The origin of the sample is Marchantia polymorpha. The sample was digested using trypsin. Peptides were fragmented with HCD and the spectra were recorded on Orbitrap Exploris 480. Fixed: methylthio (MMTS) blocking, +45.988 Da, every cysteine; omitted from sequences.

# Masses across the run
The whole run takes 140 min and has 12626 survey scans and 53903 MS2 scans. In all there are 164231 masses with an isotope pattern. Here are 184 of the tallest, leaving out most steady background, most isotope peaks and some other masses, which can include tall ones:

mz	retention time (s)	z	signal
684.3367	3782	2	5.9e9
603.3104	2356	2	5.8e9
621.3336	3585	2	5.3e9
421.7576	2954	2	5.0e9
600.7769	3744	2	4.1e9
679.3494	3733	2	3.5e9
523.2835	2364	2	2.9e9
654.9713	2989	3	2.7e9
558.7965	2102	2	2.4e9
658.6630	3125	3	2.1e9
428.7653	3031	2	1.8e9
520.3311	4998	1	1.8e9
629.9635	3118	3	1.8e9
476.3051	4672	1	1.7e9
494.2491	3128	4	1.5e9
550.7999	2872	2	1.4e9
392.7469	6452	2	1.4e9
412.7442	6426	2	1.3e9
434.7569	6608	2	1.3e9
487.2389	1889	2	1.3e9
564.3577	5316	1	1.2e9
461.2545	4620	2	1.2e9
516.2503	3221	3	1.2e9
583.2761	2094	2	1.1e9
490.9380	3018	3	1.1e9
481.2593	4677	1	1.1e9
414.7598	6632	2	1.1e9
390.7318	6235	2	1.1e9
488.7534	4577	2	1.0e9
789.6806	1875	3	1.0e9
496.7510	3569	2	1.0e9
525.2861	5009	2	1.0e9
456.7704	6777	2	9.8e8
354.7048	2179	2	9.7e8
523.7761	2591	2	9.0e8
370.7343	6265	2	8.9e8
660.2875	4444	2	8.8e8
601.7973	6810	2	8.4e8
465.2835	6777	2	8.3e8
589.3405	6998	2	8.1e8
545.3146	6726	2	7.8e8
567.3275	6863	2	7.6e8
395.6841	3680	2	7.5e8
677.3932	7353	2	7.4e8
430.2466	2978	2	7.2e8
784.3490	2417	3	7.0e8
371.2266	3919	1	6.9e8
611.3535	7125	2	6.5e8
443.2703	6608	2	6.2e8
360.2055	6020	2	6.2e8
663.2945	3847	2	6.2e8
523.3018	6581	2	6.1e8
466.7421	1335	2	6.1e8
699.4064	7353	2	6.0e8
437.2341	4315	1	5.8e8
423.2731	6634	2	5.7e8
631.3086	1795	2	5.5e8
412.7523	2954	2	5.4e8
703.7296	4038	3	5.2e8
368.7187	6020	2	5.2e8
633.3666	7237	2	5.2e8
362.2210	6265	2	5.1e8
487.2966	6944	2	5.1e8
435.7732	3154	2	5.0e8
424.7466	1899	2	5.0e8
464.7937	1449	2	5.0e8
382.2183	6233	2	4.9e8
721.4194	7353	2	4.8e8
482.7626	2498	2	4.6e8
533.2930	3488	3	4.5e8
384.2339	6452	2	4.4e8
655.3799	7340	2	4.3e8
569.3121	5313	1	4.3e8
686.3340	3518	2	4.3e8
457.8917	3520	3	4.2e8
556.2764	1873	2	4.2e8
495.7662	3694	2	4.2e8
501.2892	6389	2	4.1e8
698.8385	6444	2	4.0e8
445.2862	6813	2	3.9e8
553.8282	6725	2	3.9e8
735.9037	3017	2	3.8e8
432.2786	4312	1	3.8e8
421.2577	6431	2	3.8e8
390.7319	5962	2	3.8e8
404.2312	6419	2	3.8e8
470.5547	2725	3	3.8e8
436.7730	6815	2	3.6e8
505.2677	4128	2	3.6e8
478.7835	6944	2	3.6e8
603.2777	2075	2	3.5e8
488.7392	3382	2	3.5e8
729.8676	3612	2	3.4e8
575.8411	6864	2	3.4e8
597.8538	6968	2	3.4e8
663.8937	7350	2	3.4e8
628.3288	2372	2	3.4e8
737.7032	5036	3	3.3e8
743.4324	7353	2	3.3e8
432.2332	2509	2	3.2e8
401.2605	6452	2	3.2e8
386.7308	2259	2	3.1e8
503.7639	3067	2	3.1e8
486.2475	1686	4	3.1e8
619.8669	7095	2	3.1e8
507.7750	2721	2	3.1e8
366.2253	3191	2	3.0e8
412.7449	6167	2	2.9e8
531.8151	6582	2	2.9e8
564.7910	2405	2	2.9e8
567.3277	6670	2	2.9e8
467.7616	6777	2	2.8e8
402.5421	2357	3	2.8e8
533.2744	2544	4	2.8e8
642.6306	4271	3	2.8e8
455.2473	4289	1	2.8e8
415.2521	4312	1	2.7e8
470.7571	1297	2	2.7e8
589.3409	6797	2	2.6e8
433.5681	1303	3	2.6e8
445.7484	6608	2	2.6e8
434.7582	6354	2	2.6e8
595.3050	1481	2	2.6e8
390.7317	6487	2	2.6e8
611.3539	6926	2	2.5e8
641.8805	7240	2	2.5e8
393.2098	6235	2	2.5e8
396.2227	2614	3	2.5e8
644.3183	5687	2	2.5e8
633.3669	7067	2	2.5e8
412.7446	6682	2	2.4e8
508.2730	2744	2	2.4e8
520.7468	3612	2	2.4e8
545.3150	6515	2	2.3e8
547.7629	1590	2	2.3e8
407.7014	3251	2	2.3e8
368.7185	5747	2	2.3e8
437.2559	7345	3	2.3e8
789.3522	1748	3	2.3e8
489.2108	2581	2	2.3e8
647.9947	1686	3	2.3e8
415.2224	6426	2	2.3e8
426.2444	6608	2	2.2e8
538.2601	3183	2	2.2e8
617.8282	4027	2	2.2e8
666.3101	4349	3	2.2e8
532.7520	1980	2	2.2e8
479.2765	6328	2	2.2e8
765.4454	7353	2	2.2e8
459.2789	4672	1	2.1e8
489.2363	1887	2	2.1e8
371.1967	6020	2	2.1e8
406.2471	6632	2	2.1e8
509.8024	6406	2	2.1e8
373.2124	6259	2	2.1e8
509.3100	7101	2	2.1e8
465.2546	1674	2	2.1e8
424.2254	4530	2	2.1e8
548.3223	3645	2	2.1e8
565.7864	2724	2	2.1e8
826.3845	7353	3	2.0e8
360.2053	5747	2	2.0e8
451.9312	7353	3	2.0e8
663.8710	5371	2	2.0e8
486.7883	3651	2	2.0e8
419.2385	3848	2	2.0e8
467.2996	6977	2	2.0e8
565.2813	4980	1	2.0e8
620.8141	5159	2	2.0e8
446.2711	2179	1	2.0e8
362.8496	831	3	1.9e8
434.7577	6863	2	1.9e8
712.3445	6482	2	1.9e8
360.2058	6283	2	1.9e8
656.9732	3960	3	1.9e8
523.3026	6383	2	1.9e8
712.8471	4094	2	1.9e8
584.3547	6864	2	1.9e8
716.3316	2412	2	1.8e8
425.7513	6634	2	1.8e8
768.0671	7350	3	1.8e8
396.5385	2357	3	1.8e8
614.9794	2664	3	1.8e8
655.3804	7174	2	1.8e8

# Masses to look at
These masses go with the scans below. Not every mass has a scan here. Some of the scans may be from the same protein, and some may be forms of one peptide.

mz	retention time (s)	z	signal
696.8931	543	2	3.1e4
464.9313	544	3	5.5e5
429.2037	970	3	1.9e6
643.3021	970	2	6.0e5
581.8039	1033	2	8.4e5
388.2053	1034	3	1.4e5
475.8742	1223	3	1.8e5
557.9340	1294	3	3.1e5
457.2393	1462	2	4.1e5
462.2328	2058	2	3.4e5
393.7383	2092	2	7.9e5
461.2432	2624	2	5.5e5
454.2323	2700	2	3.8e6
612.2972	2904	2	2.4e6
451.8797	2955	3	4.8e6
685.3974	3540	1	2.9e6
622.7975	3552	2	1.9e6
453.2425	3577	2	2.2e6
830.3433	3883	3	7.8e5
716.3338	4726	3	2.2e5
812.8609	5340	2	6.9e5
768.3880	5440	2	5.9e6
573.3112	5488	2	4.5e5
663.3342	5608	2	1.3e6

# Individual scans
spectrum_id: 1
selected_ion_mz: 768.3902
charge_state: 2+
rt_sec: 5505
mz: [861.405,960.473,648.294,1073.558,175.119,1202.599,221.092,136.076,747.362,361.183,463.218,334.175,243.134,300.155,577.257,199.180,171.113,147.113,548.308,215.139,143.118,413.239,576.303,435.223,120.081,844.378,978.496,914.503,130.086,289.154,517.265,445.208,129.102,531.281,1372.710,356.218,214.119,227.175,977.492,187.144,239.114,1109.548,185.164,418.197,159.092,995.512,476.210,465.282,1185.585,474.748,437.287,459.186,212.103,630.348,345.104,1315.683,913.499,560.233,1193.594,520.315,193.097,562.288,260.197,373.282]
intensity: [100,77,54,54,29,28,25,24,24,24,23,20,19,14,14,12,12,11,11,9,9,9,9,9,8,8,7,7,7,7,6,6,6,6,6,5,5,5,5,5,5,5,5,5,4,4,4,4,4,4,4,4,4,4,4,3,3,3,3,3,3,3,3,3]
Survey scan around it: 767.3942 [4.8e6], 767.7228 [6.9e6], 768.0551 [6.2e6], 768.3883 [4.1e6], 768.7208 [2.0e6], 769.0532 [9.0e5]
Peak assignments: 175.119 -> y1 +R; 361.183 -> y3 +AD; 476.210 -> y4 +D; 577.257 -> y5 +T; 648.294 -> y6 +A; 747.362 -> y7 +V; 861.405 -> y8 +N; 960.473 -> y9 +V; 1073.558 -> y10 +L; 1202.599 -> y11 +E; 1315.683 -> y12 +L; 1372.710 -> y13 +G; 221.092 -> b2 +YG; 334.175 -> b3 +L; 463.218 -> b4 +E; 576.303 -> b5 +L; 459.186 -> y4-NH3; 560.233 -> y5-NH3; 844.378 -> y8-NH3; 445.208 -> b4-H2O; 193.097 -> a2; 435.223 -> a4; 548.308 -> a5; 143.118 -> internal GL-CO; 171.113 -> internal GL; 214.119 -> internal VN; 215.139 -> internal LE-CO; 243.134 -> internal LE; 300.155 -> internal GLE; 356.218 -> internal LEL; 413.239 -> internal GLEL; 136.076 -> immonium Y
Shortlist:
* YGLELVNVATDADR (prob. 0.99)
Likely also present: IITHPNFNGNTLDNDIM[Oxidation]LIK, charge 3, m/z 767.06; its peaks: 147.113 -> y1; 227.175 -> b2; 260.197 -> y2; 373.282 -> y3; 465.282 -> b4; 520.315 -> y4; 977.492 -> y8

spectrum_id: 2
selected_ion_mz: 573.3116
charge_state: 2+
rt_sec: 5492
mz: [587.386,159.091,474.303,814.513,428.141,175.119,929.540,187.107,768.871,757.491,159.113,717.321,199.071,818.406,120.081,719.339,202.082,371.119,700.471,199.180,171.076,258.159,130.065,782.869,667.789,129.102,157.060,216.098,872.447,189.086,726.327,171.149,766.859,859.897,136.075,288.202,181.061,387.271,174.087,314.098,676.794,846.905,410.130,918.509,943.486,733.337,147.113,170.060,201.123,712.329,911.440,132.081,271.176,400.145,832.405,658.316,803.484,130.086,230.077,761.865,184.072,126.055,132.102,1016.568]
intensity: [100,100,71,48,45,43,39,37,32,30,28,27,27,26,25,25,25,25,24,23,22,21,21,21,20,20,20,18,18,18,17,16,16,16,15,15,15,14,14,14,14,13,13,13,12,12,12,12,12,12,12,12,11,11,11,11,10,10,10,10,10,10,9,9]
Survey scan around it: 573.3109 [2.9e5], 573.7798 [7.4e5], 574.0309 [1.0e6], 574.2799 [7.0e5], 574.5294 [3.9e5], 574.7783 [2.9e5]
Peak assignments: 175.119 -> y1 +R; 288.202 -> y2 +L; 387.271 -> y3 +V; 474.303 -> y4 +S; 587.386 -> y5 +L; 700.471 -> y6 +L; 757.491 -> y7 +G; 814.513 -> y8 +G; 929.540 -> y9 +D; 1016.568 -> y10 +S; 271.176 -> y2-NH3; 199.071 -> b2-H2O; 314.098 -> b3-H2O; 371.119 -> b4-H2O; 428.141 -> b5-H2O; 189.086 -> a2; 230.077 -> internal DGG
Shortlist:
* ESDGGLLSVLR (prob. 0.99)

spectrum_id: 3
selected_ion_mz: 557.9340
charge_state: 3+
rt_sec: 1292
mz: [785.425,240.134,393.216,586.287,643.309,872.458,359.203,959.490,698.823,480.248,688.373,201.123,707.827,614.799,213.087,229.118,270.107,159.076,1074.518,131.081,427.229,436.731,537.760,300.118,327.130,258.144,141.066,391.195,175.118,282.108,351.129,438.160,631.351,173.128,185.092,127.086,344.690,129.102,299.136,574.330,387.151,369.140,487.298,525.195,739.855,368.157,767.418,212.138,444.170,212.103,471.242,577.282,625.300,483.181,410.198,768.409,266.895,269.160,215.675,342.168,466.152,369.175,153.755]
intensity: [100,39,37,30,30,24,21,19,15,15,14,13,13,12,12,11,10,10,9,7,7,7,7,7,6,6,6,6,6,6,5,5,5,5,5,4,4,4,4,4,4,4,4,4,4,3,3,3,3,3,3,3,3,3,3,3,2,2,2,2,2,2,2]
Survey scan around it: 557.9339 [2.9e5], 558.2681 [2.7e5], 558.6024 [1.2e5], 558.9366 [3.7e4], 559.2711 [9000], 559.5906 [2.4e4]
Peak assignments: 175.118 -> y1 +R; 359.203 -> y3 +PS; 487.298 -> y4 +K; 574.330 -> y5 +S; 631.351 -> y6 +G; 688.373 -> y7 +G; 344.690 -> y7++; 785.425 -> y8 +P; 393.216 -> y8++; 872.458 -> y9 +S; 436.731 -> y9++; 959.490 -> y10 +S; 480.248 -> y10++; 1074.518 -> y11 +D; 537.760 -> y11++; 586.287 -> y12++ +P; 614.799 -> y13++ +G; 643.309 -> y14++ +G; 707.827 -> y15++ +E; 159.076 -> b2 +GT; 258.144 -> b3 +V; 767.418 -> y8-H2O; 471.242 -> y10-H2O++; 577.282 -> y12-H2O++; 698.823 -> y15-H2O++; 141.066 -> b2-H2O; 240.134 -> b3-H2O; 369.175 -> b4-H2O; 131.081 -> a2; 173.128 -> internal TV-CO; 185.092 -> internal SP; 201.123 -> internal TV; 212.103 -> internal GGP; 213.087 -> internal PD; 229.118 -> internal VE; 270.107 -> internal GPD; 282.108 -> internal PDS-H2O; 299.136 -> internal SPGG; 300.118 -> internal PDS; 327.130 -> internal GGPD; 387.151 -> internal PDSS; 427.229 -> internal PGGSK
Shortlist:
* GTVEGGPDSSPGGSKPSR (prob. 0.99)

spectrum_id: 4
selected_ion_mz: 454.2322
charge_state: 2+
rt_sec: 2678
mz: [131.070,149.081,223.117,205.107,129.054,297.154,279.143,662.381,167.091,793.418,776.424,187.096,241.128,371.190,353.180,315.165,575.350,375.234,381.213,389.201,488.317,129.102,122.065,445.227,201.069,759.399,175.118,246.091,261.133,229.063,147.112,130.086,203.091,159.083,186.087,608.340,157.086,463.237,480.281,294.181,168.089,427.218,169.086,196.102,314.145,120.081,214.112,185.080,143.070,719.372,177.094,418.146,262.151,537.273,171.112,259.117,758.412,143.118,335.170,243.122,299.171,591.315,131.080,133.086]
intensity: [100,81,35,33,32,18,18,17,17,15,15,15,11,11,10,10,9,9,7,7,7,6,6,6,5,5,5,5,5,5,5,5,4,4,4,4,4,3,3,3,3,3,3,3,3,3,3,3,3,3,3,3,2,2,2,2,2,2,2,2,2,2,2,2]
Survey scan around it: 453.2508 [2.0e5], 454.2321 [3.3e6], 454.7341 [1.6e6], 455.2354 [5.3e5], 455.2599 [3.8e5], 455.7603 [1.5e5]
Peak assignments: 175.118 -> y1 +R; 262.151 -> y2 +S; 375.234 -> y3 +L; 488.317 -> y4 +I; 575.350 -> y5 +S; 662.381 -> y6 +S; 776.424 -> y7 +N; 246.091 -> b2 +MN; 758.412 -> y7-H2O; 759.399 -> y7-NH3; 229.063 -> b2-NH3; 445.227 -> parent-H2O++
Shortlist:
* MNSSILSR (prob. 0.90)
Likely also present: LGQQVSFK, charge 2, m/z 453.75; its peaks: 147.112 -> y1; 171.112 -> b2; 294.181 -> y2; 299.171 -> b3; 381.213 -> y3; 480.281 -> y4; 608.340 -> y5; 793.418 -> y7

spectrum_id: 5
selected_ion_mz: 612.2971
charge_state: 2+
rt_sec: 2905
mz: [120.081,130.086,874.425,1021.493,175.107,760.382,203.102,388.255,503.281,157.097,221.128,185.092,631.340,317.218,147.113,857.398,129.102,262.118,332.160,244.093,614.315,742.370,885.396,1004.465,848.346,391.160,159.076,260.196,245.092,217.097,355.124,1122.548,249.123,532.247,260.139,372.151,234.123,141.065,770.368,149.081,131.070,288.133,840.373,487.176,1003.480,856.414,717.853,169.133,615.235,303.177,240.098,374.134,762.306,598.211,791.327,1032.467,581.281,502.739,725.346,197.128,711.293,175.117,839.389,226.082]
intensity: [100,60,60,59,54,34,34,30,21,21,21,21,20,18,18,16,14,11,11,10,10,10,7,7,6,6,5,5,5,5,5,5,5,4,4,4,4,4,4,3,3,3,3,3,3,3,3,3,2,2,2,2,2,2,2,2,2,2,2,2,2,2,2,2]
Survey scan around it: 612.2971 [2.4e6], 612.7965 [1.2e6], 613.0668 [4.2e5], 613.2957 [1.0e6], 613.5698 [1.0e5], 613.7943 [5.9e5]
Peak assignments: 147.113 -> y1 +K; 260.196 -> y2 +L; 317.218 -> y3 +G; 388.255 -> y4 +A; 503.281 -> y5 +D; 631.340 -> y6 +Q; 760.382 -> y7 +E; 874.425 -> y8 +N; 1021.493 -> y9 +F; 1122.548 -> y10 +T; 203.102 -> b2 +TT; 129.102 -> y1-H2O; 130.086 -> y1-NH3; 614.315 -> y6-NH3; 742.370 -> y7-H2O; 856.414 -> y8-H2O; 857.398 -> y8-NH3; 1003.480 -> y9-H2O; 1004.465 -> y9-NH3; 502.739 -> y9-NH3++; 185.092 -> b2-H2O; 332.160 -> b3-H2O; 175.107 -> a2; 221.128 -> internal TF-CO; 226.082 -> internal NE-H2O; 234.123 -> internal FN-CO; 244.093 -> internal NE; 249.123 -> internal TF; 262.118 -> internal FN; 372.151 -> internal NEQ; 391.160 -> internal FNE; 487.176 -> internal NEQD; 120.081 -> immonium F
Shortlist:
* TTFNEQDAGLK (prob. 0.99)
Likely also present: QEKPAEPVKPVALNVGGSDGGDGAR, charge 4, m/z 612.82; its peaks: 175.117 -> y1; 303.177 -> y3; 532.247 -> y6; 791.327 -> y9; 848.346 -> y10

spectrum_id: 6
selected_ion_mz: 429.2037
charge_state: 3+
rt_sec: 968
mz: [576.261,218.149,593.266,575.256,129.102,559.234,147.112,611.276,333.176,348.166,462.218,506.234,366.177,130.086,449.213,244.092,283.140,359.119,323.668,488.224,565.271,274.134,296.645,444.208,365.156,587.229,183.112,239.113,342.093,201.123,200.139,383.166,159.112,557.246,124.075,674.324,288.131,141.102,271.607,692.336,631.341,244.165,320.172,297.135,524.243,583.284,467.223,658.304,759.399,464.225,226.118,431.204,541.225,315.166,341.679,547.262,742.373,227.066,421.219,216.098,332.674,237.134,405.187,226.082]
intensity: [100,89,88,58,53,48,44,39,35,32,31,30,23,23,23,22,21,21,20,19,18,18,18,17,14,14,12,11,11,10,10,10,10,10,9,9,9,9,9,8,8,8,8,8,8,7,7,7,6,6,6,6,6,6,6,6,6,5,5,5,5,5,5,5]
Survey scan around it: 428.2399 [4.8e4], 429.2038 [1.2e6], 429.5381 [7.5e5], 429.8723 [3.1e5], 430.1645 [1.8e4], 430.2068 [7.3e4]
Peak assignments: 147.112 -> y1 +K; 218.149 -> y2 +A; 333.176 -> y3 +D; 462.218 -> y4 +E; 576.261 -> y5 +N; 366.177 -> b3 +EVH; 467.223 -> b4 +T; 524.243 -> b5 +G; 611.276 -> b6 +S; 129.102 -> y1-H2O; 130.086 -> y1-NH3; 200.139 -> y2-H2O; 315.166 -> y3-H2O; 444.208 -> y4-H2O; 559.234 -> y5-NH3; 658.304 -> y6-NH3; 348.166 -> b3-H2O; 449.213 -> b4-H2O; 506.234 -> b5-H2O; 593.266 -> b6-H2O; 297.135 -> b6-H2O++; 692.336 -> b7-H2O; 201.123 -> a2; 583.284 -> a6; 216.098 -> internal NE-CO; 226.082 -> internal NE-H2O; 237.134 -> internal VH; 239.113 -> internal HT; 244.092 -> internal NE; 359.119 -> internal NED; 383.166 -> internal HTGS
Shortlist:
* EVHTGSVNEDAK (prob. 0.99)

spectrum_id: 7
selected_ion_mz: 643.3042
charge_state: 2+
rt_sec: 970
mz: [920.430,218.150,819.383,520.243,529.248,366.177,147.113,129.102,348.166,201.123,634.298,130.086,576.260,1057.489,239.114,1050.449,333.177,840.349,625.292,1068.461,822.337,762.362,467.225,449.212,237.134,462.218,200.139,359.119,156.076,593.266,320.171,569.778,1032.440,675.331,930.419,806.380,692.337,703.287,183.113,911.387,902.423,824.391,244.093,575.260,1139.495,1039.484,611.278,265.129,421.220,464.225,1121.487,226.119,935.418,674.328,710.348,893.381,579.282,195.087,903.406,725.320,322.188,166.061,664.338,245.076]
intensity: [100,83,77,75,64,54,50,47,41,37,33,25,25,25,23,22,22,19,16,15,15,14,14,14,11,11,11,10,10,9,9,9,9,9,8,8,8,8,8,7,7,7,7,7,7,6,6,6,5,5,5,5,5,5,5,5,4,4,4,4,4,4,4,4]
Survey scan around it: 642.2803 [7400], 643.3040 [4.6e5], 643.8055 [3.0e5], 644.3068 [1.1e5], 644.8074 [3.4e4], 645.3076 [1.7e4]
The same neutral mass as scan 6, at another charge and at about the same time. Shared peaks include that scan's b3, b4, b6, y1, y2, y3, y4 and y5.
Peak assignments: 147.113 -> y1 +K; 218.150 -> y2 +A; 333.177 -> y3 +D; 462.218 -> y4 +E; 576.260 -> y5 +N; 675.331 -> y6 +V; 762.362 -> y7 +S; 819.383 -> y8 +G; 920.430 -> y9 +T; 1057.489 -> y10 +H; 529.248 -> y10++; 366.177 -> b3 +EVH; 467.225 -> b4 +T; 611.278 -> b6 +GS; 710.348 -> b7 +V; 824.391 -> b8 +N; 1068.461 -> b10 +ED; 1139.495 -> b11 +A; 129.102 -> y1-H2O; 130.086 -> y1-NH3; 200.139 -> y2-H2O; 902.423 -> y9-H2O; 903.406 -> y9-NH3; 1039.484 -> y10-H2O; 520.243 -> y10-H2O++; 569.778 -> y11-H2O++; 348.166 -> b3-H2O; 449.212 -> b4-H2O; 593.266 -> b6-H2O; 692.337 -> b7-H2O; 806.380 -> b8-H2O; 935.418 -> b9-H2O; 1050.449 -> b10-H2O; 1121.487 -> b11-H2O; 201.123 -> a2; 634.298 -> parent-H2O++; 237.134 -> internal VH; 239.114 -> internal HT; 244.093 -> internal NE; 245.076 -> internal ED; 359.119 -> internal NED
Shortlist:
* EVHTGSVNEDAK (prob. 0.99)

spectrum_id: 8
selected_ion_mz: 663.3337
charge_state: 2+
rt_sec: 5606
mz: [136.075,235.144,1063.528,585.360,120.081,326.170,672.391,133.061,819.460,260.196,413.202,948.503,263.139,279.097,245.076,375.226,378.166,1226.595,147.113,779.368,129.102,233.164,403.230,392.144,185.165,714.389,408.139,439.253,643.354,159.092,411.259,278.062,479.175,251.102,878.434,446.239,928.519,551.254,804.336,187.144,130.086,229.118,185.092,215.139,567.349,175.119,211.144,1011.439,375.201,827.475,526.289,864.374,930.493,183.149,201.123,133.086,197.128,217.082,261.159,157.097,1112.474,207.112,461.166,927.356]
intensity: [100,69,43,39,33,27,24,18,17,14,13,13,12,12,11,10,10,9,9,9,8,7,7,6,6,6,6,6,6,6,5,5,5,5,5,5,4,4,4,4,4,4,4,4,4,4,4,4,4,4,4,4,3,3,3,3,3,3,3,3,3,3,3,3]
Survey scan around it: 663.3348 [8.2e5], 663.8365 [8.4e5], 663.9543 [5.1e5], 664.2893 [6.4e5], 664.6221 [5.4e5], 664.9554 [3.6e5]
Peak assignments: 147.113 -> y1 +K; 260.196 -> y2 +L; 375.226 -> y3 +D; 585.360 -> y5 +PL; 672.391 -> y6 +S; 819.460 -> y7 +F; 948.503 -> y8 +E; 1063.528 -> y9 +D; 1226.595 -> y10 +Y; 263.139 -> b2 +VY; 378.166 -> b3 +D; 129.102 -> y1-H2O; 130.086 -> y1-NH3; 567.349 -> y5-H2O; 930.493 -> y8-H2O; 235.144 -> a2; 157.097 -> internal SP-CO; 183.149 -> internal PL-CO; 185.092 -> internal SP; 201.123 -> internal LD-CO; 211.144 -> internal PL; 217.082 -> internal DE-CO; 229.118 -> internal LD; 245.076 -> internal DE; 251.102 -> internal YD-CO; 279.097 -> internal YD; 326.170 -> internal PLD; 392.144 -> internal DEF; 408.139 -> internal YDE; 413.202 -> internal SPLD; 439.253 -> internal PLDL; 479.175 -> internal DEFS; 120.081 -> immonium F; 136.075 -> immonium Y
Shortlist:
* VYDEFSPLDLK (prob. 0.99)

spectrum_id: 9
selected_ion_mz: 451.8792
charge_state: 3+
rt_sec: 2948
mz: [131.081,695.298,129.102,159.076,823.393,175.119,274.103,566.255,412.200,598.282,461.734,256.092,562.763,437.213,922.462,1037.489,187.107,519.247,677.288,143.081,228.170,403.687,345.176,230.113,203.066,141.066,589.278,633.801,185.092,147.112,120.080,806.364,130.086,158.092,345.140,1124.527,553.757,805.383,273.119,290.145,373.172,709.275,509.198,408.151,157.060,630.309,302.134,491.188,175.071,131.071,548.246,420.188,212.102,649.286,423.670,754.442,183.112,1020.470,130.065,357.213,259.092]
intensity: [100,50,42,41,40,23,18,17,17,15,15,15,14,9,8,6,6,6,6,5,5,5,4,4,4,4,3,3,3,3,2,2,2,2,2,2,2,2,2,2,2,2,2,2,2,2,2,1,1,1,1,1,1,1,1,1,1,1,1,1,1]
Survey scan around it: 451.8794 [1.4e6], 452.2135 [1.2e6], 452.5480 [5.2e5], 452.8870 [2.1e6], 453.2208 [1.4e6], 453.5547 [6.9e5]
Peak assignments: 175.119 -> y1 +R; 290.145 -> y2 +D; 437.213 -> y3 +F; 566.255 -> y4 +E; 695.298 -> y5 +E; 823.393 -> y6 +K; 412.200 -> y6++; 922.462 -> y7 +V; 461.734 -> y7++; 1037.489 -> y8 +D; 519.247 -> y8++; 1124.527 -> y9 +S; 562.763 -> y9++; 598.282 -> y10++ +A; 633.801 -> y11++ +A; 159.076 -> b2 +SA; 230.113 -> b3 +A; 158.092 -> y1-NH3; 273.119 -> y2-NH3; 420.188 -> y3-NH3; 548.246 -> y4-H2O; 677.288 -> y5-H2O; 805.383 -> y6-H2O; 806.364 -> y6-NH3; 403.687 -> y6-NH3++; 1020.470 -> y8-NH3; 553.757 -> y9-H2O++; 589.278 -> y10-H2O++; 141.066 -> b2-H2O; 212.102 -> b3-H2O; 131.081 -> a2; 143.081 -> internal AA; 175.071 -> internal SD-CO; 203.066 -> internal SD; 228.170 -> internal VK; 256.092 -> internal ASD-H2O; 259.092 -> internal EE; 274.103 -> internal ASD; 302.134 -> internal SDV; 345.140 -> internal AASD; 357.213 -> internal VKE; 373.172 -> internal ASDV; 120.080 -> immonium F
Shortlist:
* SAASDVKEEFDR (prob. 0.99)

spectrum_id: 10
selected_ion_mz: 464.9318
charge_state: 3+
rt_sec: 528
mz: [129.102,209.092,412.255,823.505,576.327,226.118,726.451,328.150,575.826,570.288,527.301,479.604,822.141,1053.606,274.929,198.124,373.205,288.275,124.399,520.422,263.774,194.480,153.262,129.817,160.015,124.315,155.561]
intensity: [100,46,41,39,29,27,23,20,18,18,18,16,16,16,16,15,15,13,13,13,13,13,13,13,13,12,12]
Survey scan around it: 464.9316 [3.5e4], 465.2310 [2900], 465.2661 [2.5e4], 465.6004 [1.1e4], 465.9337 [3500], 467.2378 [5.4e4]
Peak assignments: 373.205 -> y3 +PEK; 726.451 -> y6 +PKK; 823.505 -> y7 +P; 412.255 -> y7++; 527.301 -> y9++ +TE; 575.826 -> y10++ +P; 570.288 -> b5; 129.102 -> y1-H2O; 226.118 -> b2-NH3; 328.150 -> internal PTE
Shortlist:
* NKPTEPPKKPEK (prob. 0.90)

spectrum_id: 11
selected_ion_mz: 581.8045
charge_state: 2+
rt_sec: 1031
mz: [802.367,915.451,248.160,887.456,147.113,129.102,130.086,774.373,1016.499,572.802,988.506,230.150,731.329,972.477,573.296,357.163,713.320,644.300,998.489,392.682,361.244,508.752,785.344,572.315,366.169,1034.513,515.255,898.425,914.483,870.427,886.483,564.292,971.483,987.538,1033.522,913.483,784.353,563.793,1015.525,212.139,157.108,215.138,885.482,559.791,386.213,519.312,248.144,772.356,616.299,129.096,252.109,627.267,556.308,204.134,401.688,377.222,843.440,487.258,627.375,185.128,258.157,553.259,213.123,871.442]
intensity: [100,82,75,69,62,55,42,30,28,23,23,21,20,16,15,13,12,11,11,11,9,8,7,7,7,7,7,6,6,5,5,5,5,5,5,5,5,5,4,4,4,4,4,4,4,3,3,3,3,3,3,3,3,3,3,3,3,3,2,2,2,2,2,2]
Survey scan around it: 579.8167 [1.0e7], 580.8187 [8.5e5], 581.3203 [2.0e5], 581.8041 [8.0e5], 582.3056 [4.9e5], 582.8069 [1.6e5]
Peak assignments: 147.113 -> y1 +K; 248.160 -> y2 +T; 361.244 -> y3 +L; 519.312 -> y5 +SA; 258.157 -> b2 +RT; 386.213 -> b3 +Q; 515.255 -> b4 +E; 644.300 -> b5 +E; 731.329 -> b6 +S; 366.169 -> b6++; 802.367 -> b7 +A; 401.688 -> b7++; 915.451 -> b8 +L; 1016.499 -> b9 +T; 508.752 -> b9++; 129.102 -> y1-H2O; 130.086 -> y1-NH3; 230.150 -> y2-H2O; 627.267 -> b5-NH3; 713.320 -> b6-H2O; 357.163 -> b6-H2O++; 784.353 -> b7-H2O; 785.344 -> b7-NH3; 392.682 -> b7-H2O++; 898.425 -> b8-NH3; 998.489 -> b9-H2O; 487.258 -> a4; 616.299 -> a5; 774.373 -> a7; 887.456 -> a8; 988.506 -> a9; 572.802 -> parent-H2O++; 573.296 -> parent-NH3++; 185.128 -> internal AL; 215.138 -> internal LT
Shortlist:
* RTQEESALTK (prob. 0.99)

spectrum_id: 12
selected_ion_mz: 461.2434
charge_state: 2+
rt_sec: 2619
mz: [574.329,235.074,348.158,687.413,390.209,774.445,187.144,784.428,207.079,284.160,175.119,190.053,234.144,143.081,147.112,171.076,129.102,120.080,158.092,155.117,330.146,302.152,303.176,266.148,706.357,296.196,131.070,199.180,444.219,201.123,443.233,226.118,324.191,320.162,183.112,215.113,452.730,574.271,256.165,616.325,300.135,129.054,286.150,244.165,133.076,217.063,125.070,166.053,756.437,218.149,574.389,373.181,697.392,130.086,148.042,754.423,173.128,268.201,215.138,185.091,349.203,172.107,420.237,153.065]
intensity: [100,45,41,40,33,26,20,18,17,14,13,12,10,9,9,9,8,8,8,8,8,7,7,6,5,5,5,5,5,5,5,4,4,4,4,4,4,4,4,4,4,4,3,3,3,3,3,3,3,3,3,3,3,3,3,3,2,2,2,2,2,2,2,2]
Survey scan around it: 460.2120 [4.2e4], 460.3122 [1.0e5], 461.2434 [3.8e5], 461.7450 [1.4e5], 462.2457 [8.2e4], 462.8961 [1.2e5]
Peak assignments: 175.119 -> y1 +R; 303.176 -> y3 +AG; 390.209 -> y4 +S; 574.329 -> y6 +LA; 687.413 -> y7 +L; 774.445 -> y8 +S; 235.074 -> b2 +M[Oxidation]S; 348.158 -> b3 +L; 158.092 -> y1-NH3; 215.113 -> y2-NH3; 286.150 -> y3-NH3; 373.181 -> y4-NH3; 444.219 -> y5-NH3; 756.437 -> y8-H2O; 171.076 -> b2-CH4SO; 217.063 -> b2-H2O; 284.160 -> b3-CH4SO; 330.146 -> b3-H2O; 443.233 -> b4-H2O; 207.079 -> a2; 320.162 -> a3; 452.730 -> parent-NH3++; 173.128 -> internal SL-CO; 183.112 -> internal SL-H2O; 201.123 -> internal SL
Shortlist:
* M[Oxidation]SLLASAGR (prob. 0.99)

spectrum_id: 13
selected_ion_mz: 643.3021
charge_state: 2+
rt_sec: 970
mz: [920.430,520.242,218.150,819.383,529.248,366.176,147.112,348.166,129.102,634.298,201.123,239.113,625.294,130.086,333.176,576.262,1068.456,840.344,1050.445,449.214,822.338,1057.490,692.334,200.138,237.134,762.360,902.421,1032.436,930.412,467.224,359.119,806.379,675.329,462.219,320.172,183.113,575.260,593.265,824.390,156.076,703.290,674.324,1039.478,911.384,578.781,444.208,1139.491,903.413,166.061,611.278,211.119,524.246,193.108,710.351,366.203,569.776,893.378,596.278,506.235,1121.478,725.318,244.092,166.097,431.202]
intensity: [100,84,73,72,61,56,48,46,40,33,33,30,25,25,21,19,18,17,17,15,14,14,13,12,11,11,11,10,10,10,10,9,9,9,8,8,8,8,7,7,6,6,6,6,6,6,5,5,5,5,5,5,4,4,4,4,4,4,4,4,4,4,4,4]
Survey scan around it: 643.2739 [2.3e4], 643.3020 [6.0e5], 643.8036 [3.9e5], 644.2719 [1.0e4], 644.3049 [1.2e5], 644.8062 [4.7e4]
The same neutral mass as scan 6, in a different charge state and at about the same time. Shared peaks include that scan's b4, b5, b6, y1, y2, y3, y4 and y5.
Peak assignments: 147.112 -> y1 +K; 218.150 -> y2 +A; 333.176 -> y3 +D; 462.219 -> y4 +E; 576.262 -> y5 +N; 675.329 -> y6 +V; 762.360 -> y7 +S; 819.383 -> y8 +G; 920.430 -> y9 +T; 1057.490 -> y10 +H; 529.248 -> y10++; 578.781 -> y11++ +V; 366.176 -> b3 +EVH; 467.224 -> b4 +T; 524.246 -> b5 +G; 611.278 -> b6 +S; 710.351 -> b7 +V; 824.390 -> b8 +N; 1068.456 -> b10 +ED; 1139.491 -> b11 +A; 129.102 -> y1-H2O; 130.086 -> y1-NH3; 200.138 -> y2-H2O; 444.208 -> y4-H2O; 902.421 -> y9-H2O; 1039.478 -> y10-H2O; 520.242 -> y10-H2O++; 569.776 -> y11-H2O++; 348.166 -> b3-H2O; 449.214 -> b4-H2O; 506.235 -> b5-H2O; 593.265 -> b6-H2O; 692.334 -> b7-H2O; 806.379 -> b8-H2O; 1050.445 -> b10-H2O; 1121.478 -> b11-H2O; 201.123 -> a2; 634.298 -> parent-H2O++; 211.119 -> internal HT-CO; 237.134 -> internal VH; 239.113 -> internal HT; 244.092 -> internal NE; 359.119 -> internal NED
Shortlist:
* EVHTGSVNEDAK (prob. 0.99)

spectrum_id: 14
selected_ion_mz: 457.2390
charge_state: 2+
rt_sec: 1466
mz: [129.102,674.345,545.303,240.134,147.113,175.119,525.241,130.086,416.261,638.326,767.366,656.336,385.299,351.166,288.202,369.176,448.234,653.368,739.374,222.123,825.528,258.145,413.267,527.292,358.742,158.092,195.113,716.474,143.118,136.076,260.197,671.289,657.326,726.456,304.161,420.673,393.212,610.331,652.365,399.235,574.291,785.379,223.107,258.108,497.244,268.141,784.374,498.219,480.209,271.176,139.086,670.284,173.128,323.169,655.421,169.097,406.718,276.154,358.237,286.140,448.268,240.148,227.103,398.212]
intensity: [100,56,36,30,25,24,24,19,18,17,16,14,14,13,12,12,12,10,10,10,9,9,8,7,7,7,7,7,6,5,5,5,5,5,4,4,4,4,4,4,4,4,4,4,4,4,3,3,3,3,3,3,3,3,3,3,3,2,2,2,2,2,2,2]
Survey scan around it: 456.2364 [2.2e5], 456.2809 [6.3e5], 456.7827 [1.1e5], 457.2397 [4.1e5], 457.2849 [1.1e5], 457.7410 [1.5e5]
Peak assignments: 175.119 -> y1 +R; 288.202 -> y2 +L; 416.261 -> y3 +Q; 545.303 -> y4 +E; 674.345 -> y5 +E; 240.134 -> b2 +[Gln->pyro-Glu]-QK; 369.176 -> b3 +E; 498.219 -> b4 +E; 158.092 -> y1-NH3; 271.176 -> y2-NH3; 399.235 -> y3-NH3; 527.292 -> y4-H2O; 656.336 -> y5-H2O; 657.326 -> y5-NH3; 393.212 -> y6-NH3++; 222.123 -> b2-H2O; 223.107 -> b2-NH3; 351.166 -> b3-H2O; 480.209 -> b4-H2O; 448.234 -> parent-H2O++; 258.108 -> internal EQ; 258.145 -> internal KE
Shortlist:
* [Gln->pyro-Glu]-QKEEQLR (prob. 0.99)

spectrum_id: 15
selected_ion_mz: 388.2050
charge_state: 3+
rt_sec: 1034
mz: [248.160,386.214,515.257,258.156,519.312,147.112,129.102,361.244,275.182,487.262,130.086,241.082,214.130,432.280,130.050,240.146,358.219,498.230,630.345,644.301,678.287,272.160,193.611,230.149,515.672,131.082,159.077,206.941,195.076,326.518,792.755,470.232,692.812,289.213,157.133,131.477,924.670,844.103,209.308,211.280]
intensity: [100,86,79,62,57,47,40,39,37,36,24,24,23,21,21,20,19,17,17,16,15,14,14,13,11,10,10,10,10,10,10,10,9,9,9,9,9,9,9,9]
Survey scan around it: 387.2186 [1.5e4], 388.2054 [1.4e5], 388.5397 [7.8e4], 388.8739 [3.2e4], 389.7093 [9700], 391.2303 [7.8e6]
The same neutral mass as scan 11, in a different charge state and at about the same time. Recurring here: scan 11's b2, b3, b4, b5, y1, y2, y3 and y5.
Peak assignments: 147.112 -> y1 +K; 248.160 -> y2 +T; 361.244 -> y3 +L; 432.280 -> y4 +A; 519.312 -> y5 +S; 258.156 -> b2 +RT; 386.214 -> b3 +Q; 193.611 -> b3++; 515.257 -> b4 +E; 644.301 -> b5 +E; 129.102 -> y1-H2O; 130.086 -> y1-NH3; 230.149 -> y2-H2O; 630.345 -> y6-H2O; 240.146 -> b2-H2O; 498.230 -> b4-NH3; 358.219 -> a3; 487.262 -> a4; 131.082 -> internal SA-CO; 159.077 -> internal SA; 272.160 -> internal SAL
Shortlist:
* RTQEESALTK (prob. 0.99)

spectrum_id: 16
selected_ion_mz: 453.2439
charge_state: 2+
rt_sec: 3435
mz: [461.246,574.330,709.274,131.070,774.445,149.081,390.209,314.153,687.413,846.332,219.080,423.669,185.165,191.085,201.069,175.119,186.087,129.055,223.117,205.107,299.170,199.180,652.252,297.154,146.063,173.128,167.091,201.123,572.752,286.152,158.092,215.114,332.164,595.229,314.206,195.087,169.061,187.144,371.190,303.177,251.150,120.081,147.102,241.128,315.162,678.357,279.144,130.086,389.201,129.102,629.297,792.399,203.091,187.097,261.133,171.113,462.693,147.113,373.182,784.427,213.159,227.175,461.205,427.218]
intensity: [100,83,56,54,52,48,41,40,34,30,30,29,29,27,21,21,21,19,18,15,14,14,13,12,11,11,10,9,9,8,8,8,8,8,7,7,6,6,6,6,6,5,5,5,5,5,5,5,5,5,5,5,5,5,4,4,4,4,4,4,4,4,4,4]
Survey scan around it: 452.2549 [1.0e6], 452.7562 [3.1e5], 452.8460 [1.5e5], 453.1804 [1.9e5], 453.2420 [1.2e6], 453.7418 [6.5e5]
Relative to scan 12, this peptide measures about 16.00 Da lighter. Shared peaks include scan 12's y1, y3, y4, y6, y7 and y8. Shifted by that mass: that scan's b2 to 219.080, b3 to 332.164.
Peak assignments: 175.119 -> y1 +R; 303.177 -> y3 +AG; 390.209 -> y4 +S; 461.246 -> y5 +A; 574.330 -> y6 +L; 687.413 -> y7 +L; 774.445 -> y8 +S; 219.080 -> b2 +MS; 332.164 -> b3 +L; 158.092 -> y1-NH3; 215.114 -> y2-NH3; 286.152 -> y3-NH3; 373.182 -> y4-NH3; 187.097 -> y4-NH3++; 201.069 -> b2-H2O; 314.153 -> b3-H2O; 191.085 -> a2; 173.128 -> internal SL-CO; 199.180 -> internal LL-CO; 201.123 -> internal SL; 227.175 -> internal LL; 314.206 -> internal SLL
Shortlist:
* MSLLASAGR (prob. 0.90)

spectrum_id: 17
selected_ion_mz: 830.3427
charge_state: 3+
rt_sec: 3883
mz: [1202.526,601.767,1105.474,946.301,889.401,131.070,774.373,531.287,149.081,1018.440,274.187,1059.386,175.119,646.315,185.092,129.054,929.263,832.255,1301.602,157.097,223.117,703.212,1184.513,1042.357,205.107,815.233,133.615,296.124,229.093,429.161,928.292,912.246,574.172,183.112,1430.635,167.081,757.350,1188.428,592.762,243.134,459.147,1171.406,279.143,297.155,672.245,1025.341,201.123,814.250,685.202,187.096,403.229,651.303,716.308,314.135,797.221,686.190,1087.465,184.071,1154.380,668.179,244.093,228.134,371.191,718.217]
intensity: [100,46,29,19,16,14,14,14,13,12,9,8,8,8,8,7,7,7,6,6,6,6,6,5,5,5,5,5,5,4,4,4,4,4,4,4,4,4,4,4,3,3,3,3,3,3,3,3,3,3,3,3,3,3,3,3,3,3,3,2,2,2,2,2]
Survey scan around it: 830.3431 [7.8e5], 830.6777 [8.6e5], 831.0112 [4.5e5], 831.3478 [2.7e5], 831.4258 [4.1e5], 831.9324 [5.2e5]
Peak assignments: 175.119 -> y1 +R; 274.187 -> y2 +V; 403.229 -> y3 +E; 531.287 -> y4 +Q; 646.315 -> y5 +D; 774.373 -> y6 +Q; 889.401 -> y7 +D; 1018.440 -> y8 +E; 1105.474 -> y9 +S; 1202.526 -> y10 +P; 601.767 -> y10++; 1301.602 -> y11 +V; 651.303 -> y11++; 1430.635 -> y12 +E; 229.093 -> b2 +NN; 459.147 -> b4 +DD; 574.172 -> b5 +D; 703.212 -> b6 +E; 832.255 -> b7 +E; 946.301 -> b8 +N; 1059.386 -> b9 +I; 1188.428 -> b10 +E; 757.350 -> y6-NH3; 1087.465 -> y9-H2O; 1184.513 -> y10-H2O; 592.762 -> y10-H2O++; 685.202 -> b6-H2O; 686.190 -> b6-NH3; 814.250 -> b7-H2O; 815.233 -> b7-NH3; 928.292 -> b8-H2O; 1042.357 -> b9-NH3; 1171.406 -> b10-NH3; 157.097 -> internal PS-CO; 167.081 -> internal PS-H2O; 185.092 -> internal PS; 228.134 -> internal NI; 243.134 -> internal IE; 244.093 -> internal EN; 296.124 -> internal PSE-H2O; 314.135 -> internal PSE; 429.161 -> internal PSED; 672.245 -> internal PSEDQD
Shortlist:
* NNDDDEENIEVPSEDQDQEVR (prob. 0.99)

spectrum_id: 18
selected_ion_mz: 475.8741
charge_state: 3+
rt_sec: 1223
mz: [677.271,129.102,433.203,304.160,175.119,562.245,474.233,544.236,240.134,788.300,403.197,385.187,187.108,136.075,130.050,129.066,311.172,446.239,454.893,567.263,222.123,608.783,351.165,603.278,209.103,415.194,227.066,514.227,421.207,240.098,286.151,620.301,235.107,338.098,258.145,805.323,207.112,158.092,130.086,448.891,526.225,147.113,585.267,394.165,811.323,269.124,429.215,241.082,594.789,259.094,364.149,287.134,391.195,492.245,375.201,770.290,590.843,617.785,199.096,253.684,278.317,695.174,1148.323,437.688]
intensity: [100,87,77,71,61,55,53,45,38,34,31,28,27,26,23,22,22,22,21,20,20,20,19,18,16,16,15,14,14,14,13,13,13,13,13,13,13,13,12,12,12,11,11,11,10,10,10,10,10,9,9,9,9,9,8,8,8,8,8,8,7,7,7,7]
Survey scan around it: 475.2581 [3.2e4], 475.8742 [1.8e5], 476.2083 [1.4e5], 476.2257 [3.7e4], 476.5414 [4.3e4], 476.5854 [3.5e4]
Peak assignments: 175.119 -> y1 +R; 304.160 -> y2 +E; 433.203 -> y3 +E; 562.245 -> y4 +E; 677.271 -> y5 +D; 805.323 -> y6 +Q; 258.145 -> b2 +EK; 421.207 -> b3 +Y; 492.245 -> b4 +A; 158.092 -> y1-NH3; 286.151 -> y2-H2O; 287.134 -> y2-NH3; 415.194 -> y3-H2O; 544.236 -> y4-H2O; 788.300 -> y6-NH3; 394.165 -> y6-H2O++; 240.134 -> b2-H2O; 403.197 -> b3-H2O; 474.233 -> b4-H2O; 603.278 -> b5-H2O; 207.112 -> internal YA-CO; 235.107 -> internal YA; 241.082 -> internal EE-H2O; 259.094 -> internal EE; 364.149 -> internal YAE; 136.075 -> immonium Y
Shortlist:
* EKYAEQDEEER (prob. 0.99)

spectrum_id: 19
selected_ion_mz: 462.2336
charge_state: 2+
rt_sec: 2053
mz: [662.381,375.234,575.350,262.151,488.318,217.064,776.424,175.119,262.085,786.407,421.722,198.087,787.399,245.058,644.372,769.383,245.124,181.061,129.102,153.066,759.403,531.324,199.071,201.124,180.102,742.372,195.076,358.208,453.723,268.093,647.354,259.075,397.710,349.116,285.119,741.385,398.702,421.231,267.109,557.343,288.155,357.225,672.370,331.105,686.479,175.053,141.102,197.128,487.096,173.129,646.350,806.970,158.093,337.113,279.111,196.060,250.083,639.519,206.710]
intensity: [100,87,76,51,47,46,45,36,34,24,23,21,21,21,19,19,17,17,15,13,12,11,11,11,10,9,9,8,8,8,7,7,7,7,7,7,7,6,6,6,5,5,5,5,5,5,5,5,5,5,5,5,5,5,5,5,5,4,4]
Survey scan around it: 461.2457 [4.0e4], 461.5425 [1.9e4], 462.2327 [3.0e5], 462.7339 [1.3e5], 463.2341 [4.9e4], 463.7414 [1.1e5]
Relative to scan 4, this peptide measures about 16.00 Da heavier. Recurring here: that scan's y1, y2, y3, y4, y5, y6 and y7.
Peak assignments: 175.119 -> y1 +R; 262.151 -> y2 +S; 375.234 -> y3 +L; 488.318 -> y4 +I; 575.350 -> y5 +S; 662.381 -> y6 +S; 776.424 -> y7 +N; 262.085 -> b2 +M[Oxidation]N; 349.116 -> b3 +S; 158.093 -> y1-NH3; 245.124 -> y2-NH3; 357.225 -> y3-H2O; 358.208 -> y3-NH3; 557.343 -> y5-H2O; 644.372 -> y6-H2O; 759.403 -> y7-NH3; 198.087 -> b2-CH4SO; 245.058 -> b2-NH3; 285.119 -> b3-CH4SO; 331.105 -> b3-H2O; 453.723 -> parent-NH3++; 173.129 -> internal SI-CO; 201.124 -> internal SI; 288.155 -> internal SSI
Shortlist:
* M[Oxidation]NSSILSR (prob. 0.99)

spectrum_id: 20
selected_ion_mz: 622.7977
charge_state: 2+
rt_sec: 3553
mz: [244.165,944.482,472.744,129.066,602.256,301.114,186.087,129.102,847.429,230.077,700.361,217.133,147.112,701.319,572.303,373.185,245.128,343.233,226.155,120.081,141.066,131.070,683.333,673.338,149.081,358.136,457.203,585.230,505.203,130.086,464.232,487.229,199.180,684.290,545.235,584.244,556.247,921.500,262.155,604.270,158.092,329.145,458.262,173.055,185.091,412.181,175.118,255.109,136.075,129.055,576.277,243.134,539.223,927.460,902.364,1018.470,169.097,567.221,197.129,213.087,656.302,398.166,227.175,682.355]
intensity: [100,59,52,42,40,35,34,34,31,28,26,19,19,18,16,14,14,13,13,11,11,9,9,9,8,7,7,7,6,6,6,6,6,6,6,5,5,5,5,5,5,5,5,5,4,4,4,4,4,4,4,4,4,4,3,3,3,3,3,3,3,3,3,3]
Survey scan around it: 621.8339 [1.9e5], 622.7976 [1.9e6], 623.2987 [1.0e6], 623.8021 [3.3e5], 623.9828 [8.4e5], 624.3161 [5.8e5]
Peak assignments: 147.112 -> y1 +K; 244.165 -> y2 +P; 343.233 -> y3 +V; 458.262 -> y4 +D; 572.303 -> y5 +N; 700.361 -> y6 +Q; 847.429 -> y7 +F; 944.482 -> y8 +P; 472.744 -> y8++; 129.066 -> b2 +AG; 186.087 -> b3 +G; 301.114 -> b4 +D; 398.166 -> b5 +P; 545.235 -> b6 +F; 902.364 -> b9 +QND; 129.102 -> y1-H2O; 130.086 -> y1-NH3; 226.155 -> y2-H2O; 682.355 -> y6-H2O; 683.333 -> y6-NH3; 927.460 -> y8-NH3; 464.232 -> y8-NH3++; 158.092 -> a3; 173.055 -> internal GD; 185.091 -> internal DP-CO; 197.129 -> internal VP; 213.087 -> internal DP; 217.133 -> internal PF-CO; 230.077 -> internal ND; 245.128 -> internal PF; 329.145 -> internal NDV; 358.136 -> internal QND; 373.185 -> internal PFQ; 457.203 -> internal QNDV; 487.229 -> internal PFQN; 505.203 -> internal FQND; 602.256 -> internal PFQND; 701.319 -> internal PFQNDV; 120.081 -> immonium F
Shortlist:
* AGGDPFQNDVPK (prob. 0.99)

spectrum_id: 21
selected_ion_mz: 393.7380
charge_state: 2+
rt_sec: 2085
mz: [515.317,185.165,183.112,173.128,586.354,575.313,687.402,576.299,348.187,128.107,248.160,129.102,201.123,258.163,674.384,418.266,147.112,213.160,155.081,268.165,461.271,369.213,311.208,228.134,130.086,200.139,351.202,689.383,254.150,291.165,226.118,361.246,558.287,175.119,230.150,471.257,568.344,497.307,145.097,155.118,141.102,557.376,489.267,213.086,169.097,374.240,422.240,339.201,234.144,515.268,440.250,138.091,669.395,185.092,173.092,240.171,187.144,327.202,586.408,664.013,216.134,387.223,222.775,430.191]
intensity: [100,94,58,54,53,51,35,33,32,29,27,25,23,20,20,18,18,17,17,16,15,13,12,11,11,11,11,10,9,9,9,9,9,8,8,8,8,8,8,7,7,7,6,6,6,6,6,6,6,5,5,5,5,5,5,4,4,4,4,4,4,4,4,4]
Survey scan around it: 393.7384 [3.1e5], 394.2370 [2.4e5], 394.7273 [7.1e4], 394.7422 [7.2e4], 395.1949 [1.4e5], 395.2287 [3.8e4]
Peak assignments: 147.112 -> y1 +K; 248.160 -> y2 +T; 361.246 -> y3 +L; 418.266 -> y4 +G; 515.317 -> y5 +P; 258.163 -> y5++; 586.354 -> y6 +A; 687.402 -> y7 +T; 201.123 -> b2 +VT; 369.213 -> b4 +AP; 129.102 -> y1-H2O; 130.086 -> y1-NH3; 230.150 -> y2-H2O; 497.307 -> y5-H2O; 568.344 -> y6-H2O; 669.395 -> y7-H2O; 183.112 -> b2-H2O; 254.150 -> b3-H2O; 351.202 -> b4-H2O; 173.128 -> a2; 141.102 -> internal AP-CO; 145.097 -> internal TA-CO; 155.081 -> internal PG; 169.097 -> internal AP; 173.092 -> internal TA; 226.118 -> internal APG; 268.165 -> internal PGL; 339.201 -> internal APGL
Shortlist:
* VTAPGLTK (prob. 0.99)

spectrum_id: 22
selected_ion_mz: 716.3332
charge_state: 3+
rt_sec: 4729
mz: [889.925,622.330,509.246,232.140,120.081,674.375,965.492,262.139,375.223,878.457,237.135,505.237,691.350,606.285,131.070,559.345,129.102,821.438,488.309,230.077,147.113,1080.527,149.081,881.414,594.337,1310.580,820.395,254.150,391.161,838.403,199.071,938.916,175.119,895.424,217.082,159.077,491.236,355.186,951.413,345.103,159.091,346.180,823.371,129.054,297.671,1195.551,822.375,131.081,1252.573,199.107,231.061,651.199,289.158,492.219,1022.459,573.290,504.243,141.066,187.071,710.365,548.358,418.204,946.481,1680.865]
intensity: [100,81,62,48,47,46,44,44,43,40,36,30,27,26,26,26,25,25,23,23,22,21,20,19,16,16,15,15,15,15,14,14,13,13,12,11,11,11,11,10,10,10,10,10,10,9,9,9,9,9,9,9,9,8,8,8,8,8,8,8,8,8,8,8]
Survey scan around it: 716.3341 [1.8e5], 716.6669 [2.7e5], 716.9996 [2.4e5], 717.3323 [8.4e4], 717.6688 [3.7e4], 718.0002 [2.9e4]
Peak assignments: 147.113 -> y1 +K; 262.139 -> y2 +D; 375.223 -> y3 +L; 488.309 -> y4 +L; 559.345 -> y5 +A; 674.375 -> y6 +D; 821.438 -> y7 +F; 878.457 -> y8 +G; 965.492 -> y9 +S; 1080.527 -> y10 +D; 1195.551 -> y11 +D; 1252.573 -> y12 +G; 237.135 -> b2 +VH; 509.246 -> b5 +GTN; 622.330 -> b6 +I; 355.186 -> b7++ +S; 838.403 -> b8 +E; 895.424 -> b9 +G; 129.102 -> y1-H2O; 491.236 -> b5-H2O; 492.219 -> b5-NH3; 691.350 -> b7-H2O; 346.180 -> b7-H2O++; 820.395 -> b8-H2O; 594.337 -> a6; 131.081 -> internal GT-CO; 141.066 -> internal GT-H2O; 159.077 -> internal GT; 187.071 -> internal EG; 199.071 -> internal SE-H2O; 217.082 -> internal SE; 230.077 -> internal GGD; 231.061 -> internal DD; 345.103 -> internal GGDD; 391.161 -> internal GFDA; 120.081 -> immonium F
Shortlist:
* VHGTNISEGGDDSGFDALLDK (prob. 0.99)

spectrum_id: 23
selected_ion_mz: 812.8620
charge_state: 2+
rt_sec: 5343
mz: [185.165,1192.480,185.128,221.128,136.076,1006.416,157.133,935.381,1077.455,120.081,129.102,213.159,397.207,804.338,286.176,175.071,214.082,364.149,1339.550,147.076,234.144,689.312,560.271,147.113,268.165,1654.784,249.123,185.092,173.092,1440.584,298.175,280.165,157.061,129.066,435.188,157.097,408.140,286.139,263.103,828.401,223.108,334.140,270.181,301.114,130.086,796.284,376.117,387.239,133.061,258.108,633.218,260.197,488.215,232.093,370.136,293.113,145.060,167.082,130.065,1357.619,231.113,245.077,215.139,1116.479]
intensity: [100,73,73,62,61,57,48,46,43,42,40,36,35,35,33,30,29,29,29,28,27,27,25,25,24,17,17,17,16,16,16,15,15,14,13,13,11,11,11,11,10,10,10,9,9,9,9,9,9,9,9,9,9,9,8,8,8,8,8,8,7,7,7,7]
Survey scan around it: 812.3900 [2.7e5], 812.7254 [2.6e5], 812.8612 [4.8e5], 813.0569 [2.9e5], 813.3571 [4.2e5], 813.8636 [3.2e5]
Peak assignments: 147.113 -> y1 +K; 234.144 -> y2 +S; 397.207 -> y3 +Y; 560.271 -> y4 +Y; 689.312 -> y5 +E; 804.338 -> y6 +D; 935.381 -> y7 +M; 1006.416 -> y8 +A; 1077.455 -> y9 +A; 1192.480 -> y10 +D; 1339.550 -> y11 +F; 1440.584 -> y12 +T; 185.128 -> b2 +LA; 286.176 -> b3 +T; 129.102 -> y1-H2O; 130.086 -> y1-NH3; 268.165 -> b3-H2O; 157.133 -> a2; 173.092 -> internal AT; 221.128 -> internal TF-CO; 231.113 -> internal TF-H2O; 245.077 -> internal DE; 249.123 -> internal TF; 258.108 -> internal DAA; 263.103 -> internal FD; 293.113 -> internal EY; 334.140 -> internal FDA; 364.149 -> internal TFD; 376.117 -> internal MDE; 408.140 -> internal DEY; 435.188 -> internal ATFD; 120.081 -> immonium F; 136.076 -> immonium Y
Shortlist:
* LATFDAAMDEYYSK (prob. 0.99)

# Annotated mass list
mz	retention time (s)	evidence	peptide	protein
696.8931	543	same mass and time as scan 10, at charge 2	NKPTEPPKKPEK	Small-subunit processome Utp21 domain-containing protein (A0AAF6B0I2)
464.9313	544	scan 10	NKPTEPPKKPEK	Small-subunit processome Utp21 domain-containing protein (A0AAF6B0I2)
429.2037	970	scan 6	EVHTGSVNEDAK	CCHC-type domain-containing protein (A0AAF6AK46)
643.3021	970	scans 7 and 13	EVHTGSVNEDAK	CCHC-type domain-containing protein (A0AAF6AK46)
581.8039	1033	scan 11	RTQEESALTK	CCHC-type domain-containing protein (A0AAF6AK46)
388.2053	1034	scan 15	RTQEESALTK	CCHC-type domain-containing protein (A0AAF6AK46)
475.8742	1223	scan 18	EKYAEQDEEER	CCHC-type domain-containing protein (A0AAF6AK46)
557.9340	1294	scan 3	GTVEGGPDSSPGGSKPSR	CCHC-type domain-containing protein (A0AAF6AK46)
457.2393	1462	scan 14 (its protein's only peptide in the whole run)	[Gln->pyro-Glu]-QKEEQLR	Arginine and glutamate-rich protein 1 (A0AAF6BCP6) (rests on one peptide)
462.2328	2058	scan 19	M[Oxidation]NSSILSR	CCHC-type domain-containing protein (A0AAF6AK46)
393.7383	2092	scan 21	VTAPGLTK	CCHC-type domain-containing protein (A0AAF6AK46)
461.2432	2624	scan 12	M[Oxidation]SLLASAGR	CCHC-type domain-containing protein (A0AAF6AK46)
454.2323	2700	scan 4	MNSSILSR	CCHC-type domain-containing protein (A0AAF6AK46)
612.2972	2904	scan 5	TTFNEQDAGLK	CCHC-type domain-containing protein (A0AAF6AK46)
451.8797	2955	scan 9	SAASDVKEEFDR	CCHC-type domain-containing protein (A0AAF6AK46)
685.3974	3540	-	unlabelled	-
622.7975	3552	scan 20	AGGDPFQNDVPK	Small-subunit processome Utp21 domain-containing protein (A0AAF6B0I2)
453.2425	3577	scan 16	MSLLASAGR	CCHC-type domain-containing protein (A0AAF6AK46)
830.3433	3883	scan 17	NNDDDEENIEVPSEDQDQEVR	CCHC-type domain-containing protein (A0AAF6AK46)
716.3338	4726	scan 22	VHGTNISEGGDDSGFDALLDK	CCHC-type domain-containing protein (A0AAF6AK46)
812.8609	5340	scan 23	LATFDAAMDEYYSK	CCHC-type domain-containing protein (A0AAF6AK46)
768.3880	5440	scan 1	YGLELVNVATDADR	CCHC-type domain-containing protein (A0AAF6AK46)
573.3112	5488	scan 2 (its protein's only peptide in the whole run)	ESDGGLLSVLR	Mitochondrial glycoprotein (A0A176VZR4) (rests on one peptide)
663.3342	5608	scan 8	VYDEFSPLDLK	CCHC-type domain-containing protein (A0AAF6AK46)

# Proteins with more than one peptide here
- Scans 1, 3, 4, 5, 6, 7, 8, 9, 11, 12, 13, 15, 16, 17, 18, 19, 21, 22 and 23: 14 peptides of CCHC-type domain-containing protein (Mp_1g00940, A0AAF6AK46). These scans cover residues 202-213, 274-281, 324-346, 356-369, 380-389, 738-758, 791-811, 826-839, 912-929, 940-950, 954-962, 983-993 and 1188-1195 of its 1212 residues.
- Scans 10 and 20: 2 peptides of Small-subunit processome Utp21 domain-containing protein (Mp_3g13780, A0AAF6B0I2). These scans cover residues 680-691 and 724-735 of its 919 residues.